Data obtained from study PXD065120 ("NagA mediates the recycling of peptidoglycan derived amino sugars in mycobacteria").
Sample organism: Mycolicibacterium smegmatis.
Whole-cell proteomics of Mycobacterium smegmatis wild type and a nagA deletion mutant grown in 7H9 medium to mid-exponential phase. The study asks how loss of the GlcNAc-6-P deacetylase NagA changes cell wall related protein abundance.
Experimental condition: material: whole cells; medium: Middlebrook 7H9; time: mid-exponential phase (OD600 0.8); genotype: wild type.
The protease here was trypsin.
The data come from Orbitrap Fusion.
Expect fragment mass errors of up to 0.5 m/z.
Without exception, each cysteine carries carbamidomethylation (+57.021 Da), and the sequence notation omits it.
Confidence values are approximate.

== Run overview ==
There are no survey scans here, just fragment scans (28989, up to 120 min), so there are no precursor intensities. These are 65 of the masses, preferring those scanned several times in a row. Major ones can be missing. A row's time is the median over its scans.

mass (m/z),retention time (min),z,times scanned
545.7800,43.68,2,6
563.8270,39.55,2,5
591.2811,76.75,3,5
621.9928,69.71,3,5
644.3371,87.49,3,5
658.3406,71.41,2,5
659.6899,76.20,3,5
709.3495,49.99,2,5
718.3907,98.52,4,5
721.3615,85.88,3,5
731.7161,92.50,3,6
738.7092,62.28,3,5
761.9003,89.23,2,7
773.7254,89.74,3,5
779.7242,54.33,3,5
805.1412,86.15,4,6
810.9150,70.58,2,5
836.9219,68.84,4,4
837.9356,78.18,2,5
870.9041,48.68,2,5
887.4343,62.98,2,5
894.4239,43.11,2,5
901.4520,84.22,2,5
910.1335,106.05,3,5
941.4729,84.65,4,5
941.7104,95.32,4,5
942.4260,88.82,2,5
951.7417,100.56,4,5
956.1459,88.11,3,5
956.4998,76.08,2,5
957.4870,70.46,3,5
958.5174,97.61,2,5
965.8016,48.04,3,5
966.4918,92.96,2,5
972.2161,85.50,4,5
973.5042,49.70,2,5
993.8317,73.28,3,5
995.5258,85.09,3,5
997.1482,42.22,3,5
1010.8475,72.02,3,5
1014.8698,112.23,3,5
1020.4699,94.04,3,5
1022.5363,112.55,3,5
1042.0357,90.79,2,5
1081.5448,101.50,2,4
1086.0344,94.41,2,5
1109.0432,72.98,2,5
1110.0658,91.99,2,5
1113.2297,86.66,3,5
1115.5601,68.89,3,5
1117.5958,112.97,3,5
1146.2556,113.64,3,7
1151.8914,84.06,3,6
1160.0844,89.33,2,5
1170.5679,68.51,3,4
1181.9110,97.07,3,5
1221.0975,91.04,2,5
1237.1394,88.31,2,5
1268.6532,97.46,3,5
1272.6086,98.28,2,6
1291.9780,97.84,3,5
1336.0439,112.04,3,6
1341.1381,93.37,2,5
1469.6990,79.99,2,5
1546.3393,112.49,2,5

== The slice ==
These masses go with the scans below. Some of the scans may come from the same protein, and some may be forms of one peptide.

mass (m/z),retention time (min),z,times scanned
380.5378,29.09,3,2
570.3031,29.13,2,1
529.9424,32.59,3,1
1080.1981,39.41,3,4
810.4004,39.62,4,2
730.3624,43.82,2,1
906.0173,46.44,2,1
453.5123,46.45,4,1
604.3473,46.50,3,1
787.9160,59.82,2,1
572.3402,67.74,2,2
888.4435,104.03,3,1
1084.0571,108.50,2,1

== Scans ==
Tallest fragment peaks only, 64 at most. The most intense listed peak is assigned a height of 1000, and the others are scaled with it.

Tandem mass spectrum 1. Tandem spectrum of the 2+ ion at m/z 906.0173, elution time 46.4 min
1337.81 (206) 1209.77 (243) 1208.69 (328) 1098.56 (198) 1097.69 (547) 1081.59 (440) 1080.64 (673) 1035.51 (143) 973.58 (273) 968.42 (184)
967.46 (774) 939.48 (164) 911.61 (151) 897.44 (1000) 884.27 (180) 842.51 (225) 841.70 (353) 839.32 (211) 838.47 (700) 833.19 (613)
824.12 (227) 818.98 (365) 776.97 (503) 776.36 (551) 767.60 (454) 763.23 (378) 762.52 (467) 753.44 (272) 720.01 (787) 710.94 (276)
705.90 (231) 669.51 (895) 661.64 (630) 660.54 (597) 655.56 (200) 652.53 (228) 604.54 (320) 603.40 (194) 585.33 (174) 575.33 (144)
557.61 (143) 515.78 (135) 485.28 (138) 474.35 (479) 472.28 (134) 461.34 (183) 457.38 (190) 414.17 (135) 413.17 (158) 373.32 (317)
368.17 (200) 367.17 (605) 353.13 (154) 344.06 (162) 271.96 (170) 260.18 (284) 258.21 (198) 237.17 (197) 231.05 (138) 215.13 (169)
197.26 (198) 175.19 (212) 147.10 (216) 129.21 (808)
Proposed sequence: LPRPTTGDELKETLLK
Match probability: 99%
Protein: Phosphoribosylformylglycinamidine synthase subunit PurL (purL, I7GEW9)
Assignments:
129.21 → y1-H2O
147.10 → y1
260.18 → y2
367.17 → b3
368.17 → b3+i
373.32 → y3
457.38 → y4-NH3
474.35 → y4
585.33 → y5-H2O
603.40 → y5
669.51 → b12²⁺
720.01 → b13²⁺
833.19 → b15²⁺
838.47 → b8
839.32 → b8+i
939.48 → a9
967.46 → b9
968.42 → b9+i
973.58 → y8
1080.64 → b10
1081.59 → b10+i
1208.69 → b11
1209.77 → b11+i
1337.81 → b12

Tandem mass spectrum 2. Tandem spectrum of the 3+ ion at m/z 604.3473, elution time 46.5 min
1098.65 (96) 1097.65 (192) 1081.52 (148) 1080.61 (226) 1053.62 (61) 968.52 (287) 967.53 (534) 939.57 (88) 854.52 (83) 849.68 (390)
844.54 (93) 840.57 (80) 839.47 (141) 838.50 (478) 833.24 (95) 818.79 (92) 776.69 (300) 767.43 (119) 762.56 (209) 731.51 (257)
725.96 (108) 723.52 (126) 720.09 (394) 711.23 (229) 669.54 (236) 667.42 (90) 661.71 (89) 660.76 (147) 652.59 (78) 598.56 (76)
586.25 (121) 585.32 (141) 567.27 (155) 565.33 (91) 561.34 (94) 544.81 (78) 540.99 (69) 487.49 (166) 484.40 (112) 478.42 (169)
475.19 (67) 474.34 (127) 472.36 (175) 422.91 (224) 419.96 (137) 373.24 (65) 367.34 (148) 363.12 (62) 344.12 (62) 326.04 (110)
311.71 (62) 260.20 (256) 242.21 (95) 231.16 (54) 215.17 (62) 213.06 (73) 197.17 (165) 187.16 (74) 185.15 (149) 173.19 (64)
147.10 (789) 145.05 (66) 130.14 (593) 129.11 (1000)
Same neutral mass as scan 1, at another charge and at about the same time. Recurring here: that scan's b10, b12²⁺, b13²⁺, b15²⁺, y1, y2, y3 and y4.
Proposed sequence: LPRPTTGDELKETLLK
Match probability: 99%
Protein: Phosphoribosylformylglycinamidine synthase subunit PurL (purL, I7GEW9)
Assignments:
129.11 → y1-H2O
147.10 → y1
187.16 → y3²⁺
242.21 → y2-H2O
260.20 → y2
367.34 → b3
373.24 → y3
419.96 → b8²⁺
422.91 → y7²⁺
474.34 → y4
478.42 → y8-H2O²⁺
484.40 → b9²⁺
487.49 → y8²⁺
540.99 → b10²⁺
544.81 → y9²⁺
565.33 → b5
598.56 → parent-H2O³⁺
669.54 → b12²⁺
720.09 → b13²⁺
731.51 → y6
767.43 → b14-H2O²⁺
776.69 → b14²⁺
833.24 → b15²⁺
838.50 → b8
839.47 → b8+i
844.54 → y7
849.68 → y15²⁺
967.53 → b9
968.52 → b9+i
1080.61 → b10
1081.52 → b10+i

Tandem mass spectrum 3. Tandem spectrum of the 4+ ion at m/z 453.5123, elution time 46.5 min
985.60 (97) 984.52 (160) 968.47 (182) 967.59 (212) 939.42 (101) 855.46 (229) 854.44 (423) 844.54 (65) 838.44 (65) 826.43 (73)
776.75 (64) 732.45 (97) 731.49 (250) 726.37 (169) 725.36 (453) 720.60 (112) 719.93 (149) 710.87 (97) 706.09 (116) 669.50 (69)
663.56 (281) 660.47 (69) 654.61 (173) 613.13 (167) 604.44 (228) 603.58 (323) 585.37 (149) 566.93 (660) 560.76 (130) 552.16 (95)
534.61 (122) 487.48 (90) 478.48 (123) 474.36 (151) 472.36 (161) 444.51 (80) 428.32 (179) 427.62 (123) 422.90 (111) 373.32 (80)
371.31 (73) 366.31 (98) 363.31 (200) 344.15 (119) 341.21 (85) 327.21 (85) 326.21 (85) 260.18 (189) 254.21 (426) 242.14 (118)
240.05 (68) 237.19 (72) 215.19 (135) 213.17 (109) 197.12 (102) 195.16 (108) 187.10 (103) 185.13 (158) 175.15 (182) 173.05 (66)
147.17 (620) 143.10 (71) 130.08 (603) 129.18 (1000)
The same neutral mass as scan 2, at another charge and at about the same time. Recurring here: that scan's y1, y2, y3, y4, y6, y7, y7²⁺ and y8²⁺.
Proposed sequence: LPRPTTGDELKETLLK
Match probability: 99%
Protein: Phosphoribosylformylglycinamidine synthase subunit PurL (purL, I7GEW9)
Assignments:
129.18 → y1-H2O
147.17 → y1
260.18 → y2
366.31 → y6²⁺
373.32 → y3
422.90 → y7²⁺
474.36 → y4
487.48 → y8²⁺
534.61 → y14³⁺
566.93 → y15³⁺
585.37 → y5-H2O
603.58 → y5
660.47 → b12-H2O²⁺
669.50 → b12²⁺
710.87 → b13-H2O²⁺
719.93 → b13²⁺
731.49 → y6
732.45 → y6+i
776.75 → b14²⁺
826.43 → y7-H2O
838.44 → b8
844.54 → y7
967.59 → b9

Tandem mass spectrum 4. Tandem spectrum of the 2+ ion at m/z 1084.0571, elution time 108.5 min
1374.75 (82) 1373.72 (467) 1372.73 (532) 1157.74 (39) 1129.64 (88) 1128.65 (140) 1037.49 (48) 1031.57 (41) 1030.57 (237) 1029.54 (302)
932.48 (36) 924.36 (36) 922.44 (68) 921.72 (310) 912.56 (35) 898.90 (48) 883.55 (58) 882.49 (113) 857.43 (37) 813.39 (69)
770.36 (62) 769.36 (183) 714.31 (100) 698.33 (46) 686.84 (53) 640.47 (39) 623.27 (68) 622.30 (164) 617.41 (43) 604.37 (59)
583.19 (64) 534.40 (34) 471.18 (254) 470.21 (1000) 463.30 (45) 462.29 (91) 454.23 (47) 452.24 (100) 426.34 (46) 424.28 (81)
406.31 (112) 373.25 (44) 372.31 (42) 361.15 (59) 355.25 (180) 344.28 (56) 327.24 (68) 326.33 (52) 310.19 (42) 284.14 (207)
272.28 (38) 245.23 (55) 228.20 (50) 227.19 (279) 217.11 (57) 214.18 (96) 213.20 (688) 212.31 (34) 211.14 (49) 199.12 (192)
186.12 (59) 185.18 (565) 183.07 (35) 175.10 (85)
Proposed sequence: VIIPEGADPFVFLFSESSGR
Match probability: 99%
Protein: Phosphoribosylformylglycinamidine synthase subunit PurL (purL, I7GEW9)
Assignments:
175.10 → y1
185.18 → a2
213.20 → b2
326.33 → b3
406.31 → y4
534.40 → b5-H2O
604.37 → y6-H2O
622.30 → y6
623.27 → y6+i
686.84 → y12²⁺
769.36 → y7
770.36 → y7+i
882.49 → y8
883.55 → y8+i
921.72 → y17²⁺
1029.54 → y9
1030.57 → y9+i
1128.65 → y10
1129.64 → y10+i
1372.73 → y12
1373.72 → y12+i

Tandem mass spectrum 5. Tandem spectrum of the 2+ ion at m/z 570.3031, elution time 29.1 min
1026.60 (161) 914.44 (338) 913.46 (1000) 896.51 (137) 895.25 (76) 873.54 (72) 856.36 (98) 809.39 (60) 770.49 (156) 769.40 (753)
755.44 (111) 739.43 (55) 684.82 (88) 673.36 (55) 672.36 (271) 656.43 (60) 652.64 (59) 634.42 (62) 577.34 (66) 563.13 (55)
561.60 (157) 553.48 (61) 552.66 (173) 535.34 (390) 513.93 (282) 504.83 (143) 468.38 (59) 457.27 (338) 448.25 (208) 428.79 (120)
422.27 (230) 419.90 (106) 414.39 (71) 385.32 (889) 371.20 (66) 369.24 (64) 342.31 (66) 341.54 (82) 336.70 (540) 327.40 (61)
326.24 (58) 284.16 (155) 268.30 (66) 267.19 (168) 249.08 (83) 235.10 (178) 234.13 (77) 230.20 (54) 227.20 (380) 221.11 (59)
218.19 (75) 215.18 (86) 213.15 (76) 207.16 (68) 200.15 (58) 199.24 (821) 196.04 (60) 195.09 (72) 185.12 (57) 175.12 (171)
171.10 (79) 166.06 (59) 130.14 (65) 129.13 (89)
Proposed sequence: LLGSPHLCSR
Match probability: 99%
Protein: Phosphoribosylformylglycinamidine synthase subunit PurL (purL, I7GEW9)
Assignments:
175.12 → y1
199.24 → a2
227.20 → b2
267.19 → b3-NH3
284.16 → b3
336.70 → y5²⁺
371.20 → b4
385.32 → y6²⁺
419.90 → y7-H2O²⁺
422.27 → y3
428.79 → y7²⁺
448.25 → y8-H2O²⁺
457.27 → y8²⁺
468.38 → b5
504.83 → y9-H2O²⁺
513.93 → y9²⁺
535.34 → y4
561.60 → parent-H2O²⁺
577.34 → a6
672.36 → y5
673.36 → y5+i
769.40 → y6
770.49 → y6+i
856.36 → y7
896.51 → y8-NH3
913.46 → y8
914.44 → y8+i
1026.60 → y9

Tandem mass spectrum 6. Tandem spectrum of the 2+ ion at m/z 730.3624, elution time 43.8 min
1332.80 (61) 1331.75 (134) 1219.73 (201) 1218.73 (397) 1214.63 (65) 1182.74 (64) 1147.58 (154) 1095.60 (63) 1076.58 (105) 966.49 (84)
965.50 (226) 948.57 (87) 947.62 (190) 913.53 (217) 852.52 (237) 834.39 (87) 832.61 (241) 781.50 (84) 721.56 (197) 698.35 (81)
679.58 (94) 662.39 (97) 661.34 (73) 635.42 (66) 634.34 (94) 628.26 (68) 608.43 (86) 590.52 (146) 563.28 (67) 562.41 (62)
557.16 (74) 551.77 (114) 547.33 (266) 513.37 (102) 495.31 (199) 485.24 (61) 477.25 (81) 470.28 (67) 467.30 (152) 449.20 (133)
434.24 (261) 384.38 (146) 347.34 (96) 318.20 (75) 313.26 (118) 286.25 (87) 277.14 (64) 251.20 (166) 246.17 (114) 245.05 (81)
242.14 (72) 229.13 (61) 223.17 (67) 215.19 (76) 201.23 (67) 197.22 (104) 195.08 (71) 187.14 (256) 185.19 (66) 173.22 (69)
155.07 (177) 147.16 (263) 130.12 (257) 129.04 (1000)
Proposed sequence: EDLHLAFASGTGNK
Match probability: 99%
Protein: Phosphoribosylformylglycinamidine synthase subunit PurL (purL, I7GEW9)
Assignments:
129.04 → y1-H2O
147.16 → y1
245.05 → b2
318.20 → y3
467.30 → a4
477.25 → b4-H2O
495.31 → b4
551.77 → y11²⁺
563.28 → y6
590.52 → b5-H2O
608.43 → b5
634.34 → y7
661.34 → b6-H2O
679.58 → b6
721.56 → parent-H2O²⁺
781.50 → y8
834.39 → y9-H2O
852.52 → y9
947.62 → y10-H2O
948.57 → y10-H2O+i
965.50 → y10

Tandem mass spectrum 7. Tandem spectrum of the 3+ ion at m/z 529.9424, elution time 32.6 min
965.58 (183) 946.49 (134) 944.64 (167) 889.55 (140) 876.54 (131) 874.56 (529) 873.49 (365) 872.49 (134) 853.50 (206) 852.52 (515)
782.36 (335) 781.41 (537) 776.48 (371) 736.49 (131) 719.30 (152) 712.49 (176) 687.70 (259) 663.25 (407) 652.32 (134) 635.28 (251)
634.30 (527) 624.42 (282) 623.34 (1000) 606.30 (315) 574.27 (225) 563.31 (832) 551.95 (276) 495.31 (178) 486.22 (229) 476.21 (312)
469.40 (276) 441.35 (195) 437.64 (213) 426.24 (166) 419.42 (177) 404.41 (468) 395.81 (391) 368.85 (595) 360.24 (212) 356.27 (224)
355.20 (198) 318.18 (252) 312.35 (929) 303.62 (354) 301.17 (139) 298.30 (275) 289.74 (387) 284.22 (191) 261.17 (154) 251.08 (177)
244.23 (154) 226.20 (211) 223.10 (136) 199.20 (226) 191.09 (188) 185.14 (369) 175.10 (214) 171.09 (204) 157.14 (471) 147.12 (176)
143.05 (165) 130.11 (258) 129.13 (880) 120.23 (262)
Relative to scan 6, this peptide measures about 128.10 Da heavier. Recurring here: that scan's y1, y3, y6, y7, y8, y9, y10 and y11²⁺. Shifted by that mass: that scan's b4 to 623.34 (b5 here), b5 to 736.49 (b6 here).
Proposed sequence: KEDLHLAFASGTGNK
Match probability: 99%
Protein: Phosphoribosylformylglycinamidine synthase subunit PurL (purL, I7GEW9)
Assignments:
120.23 → immonium F
129.13 → y1-H2O
147.12 → y1
261.17 → y2
301.17 → y3-NH3
312.35 → b5²⁺
318.18 → y3
355.20 → b3-H2O
368.85 → b6²⁺
404.41 → b7²⁺
476.21 → y5
486.22 → b4
551.95 → y11²⁺
563.31 → y6
606.30 → b5-NH3
623.34 → b5
624.42 → b5+i
634.30 → y7
635.28 → y7+i
712.49 → b14-H2O²⁺
736.49 → b6
781.41 → y8
782.36 → y8+i
852.52 → y9
853.50 → y9+i
965.58 → y10

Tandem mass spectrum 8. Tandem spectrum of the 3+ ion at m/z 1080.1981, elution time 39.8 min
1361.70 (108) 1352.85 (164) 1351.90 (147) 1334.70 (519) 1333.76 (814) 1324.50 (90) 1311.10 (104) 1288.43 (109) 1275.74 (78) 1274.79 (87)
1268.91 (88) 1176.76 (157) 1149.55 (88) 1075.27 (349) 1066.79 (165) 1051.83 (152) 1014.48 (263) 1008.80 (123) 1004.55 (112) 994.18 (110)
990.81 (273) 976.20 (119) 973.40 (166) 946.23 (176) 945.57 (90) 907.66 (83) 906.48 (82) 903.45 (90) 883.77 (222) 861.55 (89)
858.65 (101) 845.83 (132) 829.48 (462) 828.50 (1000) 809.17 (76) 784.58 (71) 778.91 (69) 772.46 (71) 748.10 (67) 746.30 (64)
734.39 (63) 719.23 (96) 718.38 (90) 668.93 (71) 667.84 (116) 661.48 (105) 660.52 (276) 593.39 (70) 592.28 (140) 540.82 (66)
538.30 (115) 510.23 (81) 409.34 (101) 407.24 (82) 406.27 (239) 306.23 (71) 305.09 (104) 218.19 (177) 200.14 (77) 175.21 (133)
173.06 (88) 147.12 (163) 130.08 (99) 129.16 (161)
Proposed sequence: TVAHEGPVYERPVERPECQDALIADTSAK
Match probability: 90%
Protein: Phosphoribosylformylglycinamidine synthase subunit PurL (purL, I7GEW9)
Assignments:
129.16 → y1-H2O
147.12 → y1
173.06 → a2
200.14 → y2-H2O
218.19 → y2
305.09 → y3
406.27 → y4
407.24 → y4+i
409.34 → b4
538.30 → b5
592.28 → y6
593.39 → y6+i
718.38 → b13²⁺
1004.55 → y10
1324.50 → b23²⁺

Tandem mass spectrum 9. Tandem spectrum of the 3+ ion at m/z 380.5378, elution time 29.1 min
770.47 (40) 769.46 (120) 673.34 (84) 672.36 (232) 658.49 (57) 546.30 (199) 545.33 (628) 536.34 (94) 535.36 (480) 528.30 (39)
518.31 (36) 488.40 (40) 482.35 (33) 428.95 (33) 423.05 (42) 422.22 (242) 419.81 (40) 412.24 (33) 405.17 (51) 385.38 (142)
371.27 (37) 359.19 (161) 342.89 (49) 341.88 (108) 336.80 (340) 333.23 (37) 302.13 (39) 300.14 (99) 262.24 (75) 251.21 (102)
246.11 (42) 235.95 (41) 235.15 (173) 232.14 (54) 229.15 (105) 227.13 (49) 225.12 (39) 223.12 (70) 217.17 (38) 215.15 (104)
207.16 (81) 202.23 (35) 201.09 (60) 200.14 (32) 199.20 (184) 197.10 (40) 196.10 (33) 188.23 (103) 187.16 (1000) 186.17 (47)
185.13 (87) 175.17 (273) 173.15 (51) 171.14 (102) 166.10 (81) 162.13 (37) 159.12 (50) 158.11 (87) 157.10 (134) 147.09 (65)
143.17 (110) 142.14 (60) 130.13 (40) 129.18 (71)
The same neutral mass as scan 5, at another charge and at about the same time. The peaks in common include that scan's y1, y3, y4, y5, y5²⁺, y6, y6²⁺ and y7²⁺.
Proposed sequence: LLGSPHLCSR
Match probability: 99%
Protein: Phosphoribosylformylglycinamidine synthase subunit PurL (purL, I7GEW9)
Assignments:
175.17 → y1
199.20 → a2
227.13 → b2
262.24 → y2
336.80 → y5²⁺
371.27 → b4
385.38 → y6²⁺
405.17 → y3-NH3
422.22 → y3
423.05 → y3+i
428.95 → y7²⁺
518.31 → y4-NH3
535.36 → y4
536.34 → y4+i
672.36 → y5
673.34 → y5+i
769.46 → y6
770.47 → y6+i

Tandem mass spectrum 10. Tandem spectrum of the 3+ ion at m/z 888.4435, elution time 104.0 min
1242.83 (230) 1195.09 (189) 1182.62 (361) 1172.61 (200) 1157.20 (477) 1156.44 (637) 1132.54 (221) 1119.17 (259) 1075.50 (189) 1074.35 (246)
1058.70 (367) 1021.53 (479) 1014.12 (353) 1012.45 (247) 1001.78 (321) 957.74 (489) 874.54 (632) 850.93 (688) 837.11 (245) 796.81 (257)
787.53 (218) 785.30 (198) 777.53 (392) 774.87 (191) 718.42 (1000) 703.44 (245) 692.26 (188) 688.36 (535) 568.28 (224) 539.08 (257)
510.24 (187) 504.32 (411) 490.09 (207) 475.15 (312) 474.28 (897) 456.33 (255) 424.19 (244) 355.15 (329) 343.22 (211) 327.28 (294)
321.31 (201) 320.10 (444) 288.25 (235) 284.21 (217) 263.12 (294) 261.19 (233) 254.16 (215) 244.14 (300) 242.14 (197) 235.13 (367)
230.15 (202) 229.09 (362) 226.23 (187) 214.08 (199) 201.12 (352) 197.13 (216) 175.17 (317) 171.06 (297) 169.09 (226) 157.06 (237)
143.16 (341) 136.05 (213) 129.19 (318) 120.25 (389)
Proposed sequence: VGVVDQGSDSVEVQDQFSVALSELR
Match probability: 90%
Protein: Phosphoribosylformylglycinamidine synthase subunit PurL (purL, I7GEW9)
Assignments:
120.25 → immonium F
129.19 → a2
157.06 → b2
175.17 → y1
288.25 → y2
327.28 → a4
355.15 → b4
504.32 → y4
688.36 → y6
787.53 → y7
874.54 → y8
1021.53 → y9
1132.54 → y10-NH3
1172.61 → b12

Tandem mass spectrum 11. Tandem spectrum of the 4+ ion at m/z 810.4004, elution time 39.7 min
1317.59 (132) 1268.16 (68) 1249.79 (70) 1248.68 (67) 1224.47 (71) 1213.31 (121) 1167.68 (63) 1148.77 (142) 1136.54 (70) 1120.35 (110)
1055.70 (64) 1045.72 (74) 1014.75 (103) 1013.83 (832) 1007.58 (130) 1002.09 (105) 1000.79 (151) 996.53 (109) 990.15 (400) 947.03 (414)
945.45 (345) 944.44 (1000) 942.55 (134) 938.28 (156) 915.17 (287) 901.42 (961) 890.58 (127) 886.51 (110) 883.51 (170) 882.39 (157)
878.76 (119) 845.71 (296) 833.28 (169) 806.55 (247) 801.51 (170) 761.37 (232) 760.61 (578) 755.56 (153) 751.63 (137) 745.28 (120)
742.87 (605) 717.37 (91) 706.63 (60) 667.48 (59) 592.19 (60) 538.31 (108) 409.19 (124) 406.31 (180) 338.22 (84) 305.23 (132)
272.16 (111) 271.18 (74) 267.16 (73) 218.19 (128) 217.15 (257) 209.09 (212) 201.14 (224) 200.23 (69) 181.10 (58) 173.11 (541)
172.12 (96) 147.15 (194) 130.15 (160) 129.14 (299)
Same neutral mass as scan 8, in a different charge state and at about the same time. Recurring here: scan 8's b4, b5, y1, y3, y4 and y6.
Proposed sequence: TVAHEGPVYERPVERPECQDALIADTSAK
Match probability: 99%
Protein: Phosphoribosylformylglycinamidine synthase subunit PurL (purL, I7GEW9)
Assignments:
129.14 → y1-H2O
147.15 → y1
173.11 → a2
200.23 → y2-H2O
201.14 → b2
272.16 → b3
305.23 → y3
406.31 → y4
409.19 → b4
538.31 → b5
592.19 → y6
667.48 → y18³⁺
801.51 → y8-NH3
845.71 → b22³⁺
882.39 → y23³⁺
883.51 → b23³⁺
901.42 → y24³⁺
944.44 → y25³⁺
990.15 → y26³⁺
1000.79 → y18²⁺
1013.83 → y27³⁺
1224.47 → y21²⁺

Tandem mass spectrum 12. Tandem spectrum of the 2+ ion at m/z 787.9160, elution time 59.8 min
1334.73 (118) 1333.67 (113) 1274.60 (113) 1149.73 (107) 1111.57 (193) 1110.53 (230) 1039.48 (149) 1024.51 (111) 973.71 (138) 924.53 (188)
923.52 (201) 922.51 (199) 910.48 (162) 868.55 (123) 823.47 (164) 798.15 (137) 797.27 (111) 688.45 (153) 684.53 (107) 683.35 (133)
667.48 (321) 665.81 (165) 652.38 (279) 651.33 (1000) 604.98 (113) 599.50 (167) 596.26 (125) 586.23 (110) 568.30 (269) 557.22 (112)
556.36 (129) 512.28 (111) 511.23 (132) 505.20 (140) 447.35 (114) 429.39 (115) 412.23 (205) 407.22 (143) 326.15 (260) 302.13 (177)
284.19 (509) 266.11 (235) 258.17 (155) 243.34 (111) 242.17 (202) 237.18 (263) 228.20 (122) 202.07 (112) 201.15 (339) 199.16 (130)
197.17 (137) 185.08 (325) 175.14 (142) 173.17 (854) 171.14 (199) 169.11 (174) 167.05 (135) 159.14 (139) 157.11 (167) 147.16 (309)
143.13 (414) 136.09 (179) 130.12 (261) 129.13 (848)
Proposed sequence: KLPSVQVGDPFMEK
Match probability: 99%
Protein: Phosphoribosylformylglycinamidine synthase subunit PurL (purL, I7GEW9)
Assignments:
129.13 → y1-H2O
147.16 → y1
242.17 → b2
258.17 → y2-H2O
407.22 → y3
412.23 → y7²⁺
651.33 → y5
652.38 → y5+i
667.48 → y12²⁺
823.47 → y7
922.51 → y8
1333.67 → y12
1334.73 → y12+i

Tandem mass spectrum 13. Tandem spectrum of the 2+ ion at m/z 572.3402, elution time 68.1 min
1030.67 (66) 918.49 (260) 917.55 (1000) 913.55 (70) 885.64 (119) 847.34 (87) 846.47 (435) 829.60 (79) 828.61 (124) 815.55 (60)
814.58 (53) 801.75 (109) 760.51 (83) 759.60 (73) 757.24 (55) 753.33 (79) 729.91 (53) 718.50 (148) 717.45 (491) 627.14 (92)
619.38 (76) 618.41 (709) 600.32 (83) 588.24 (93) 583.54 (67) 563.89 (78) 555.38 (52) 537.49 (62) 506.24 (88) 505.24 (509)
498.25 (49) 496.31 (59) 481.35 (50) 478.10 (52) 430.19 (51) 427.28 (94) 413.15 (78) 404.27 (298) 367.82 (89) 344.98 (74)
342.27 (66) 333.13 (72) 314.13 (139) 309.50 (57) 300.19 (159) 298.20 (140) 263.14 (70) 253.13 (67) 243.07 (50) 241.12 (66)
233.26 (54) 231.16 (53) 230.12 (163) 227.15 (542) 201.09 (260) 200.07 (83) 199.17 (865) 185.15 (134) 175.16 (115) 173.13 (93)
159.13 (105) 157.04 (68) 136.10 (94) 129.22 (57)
Proposed sequence: LLAEVLTAASR
Match probability: 99%
Protein: Phosphoribosylformylglycinamidine synthase subunit PurL (purL, I7GEW9)
Assignments:
157.04 → y1-H2O
175.16 → y1
199.17 → a2
227.15 → b2
253.13 → y5²⁺
298.20 → b3
333.13 → y3
404.27 → y4
427.28 → b4
505.24 → y5
506.24 → y5+i
600.32 → y6-H2O
618.41 → y6
619.38 → y6+i
717.45 → y7
718.50 → y7+i
846.47 → y8
847.34 → y8+i
917.55 → y9
918.49 → y9+i
1030.67 → y10

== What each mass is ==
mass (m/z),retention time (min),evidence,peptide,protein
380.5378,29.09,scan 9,LLGSPHLCSR,purL
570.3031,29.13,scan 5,LLGSPHLCSR,purL
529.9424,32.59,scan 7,KEDLHLAFASGTGNK,purL
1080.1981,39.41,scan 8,TVAHEGPVYERPVERPECQDALIADTSAK,purL
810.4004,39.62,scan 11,TVAHEGPVYERPVERPECQDALIADTSAK,purL
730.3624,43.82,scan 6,EDLHLAFASGTGNK,purL
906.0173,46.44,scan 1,LPRPTTGDELKETLLK,purL
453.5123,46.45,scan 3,LPRPTTGDELKETLLK,purL
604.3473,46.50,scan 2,LPRPTTGDELKETLLK,purL
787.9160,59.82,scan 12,KLPSVQVGDPFMEK,purL
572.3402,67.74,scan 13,LLAEVLTAASR,purL
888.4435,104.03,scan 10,VGVVDQGSDSVEVQDQFSVALSELR,purL
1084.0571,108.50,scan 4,VIIPEGADPFVFLFSESSGR,purL

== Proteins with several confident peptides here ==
- Scans 1, 2, 3, 4, 5, 6, 7, 8, 9, 10, 11, 12 and 13: 9 peptides of Phosphoribosylformylglycinamidine synthase subunit PurL (purL, I7GEW9). These scans cover residues 208-222, 258-271, 391-445, 641-651, 683-702 and 729-753 of its 765 residues.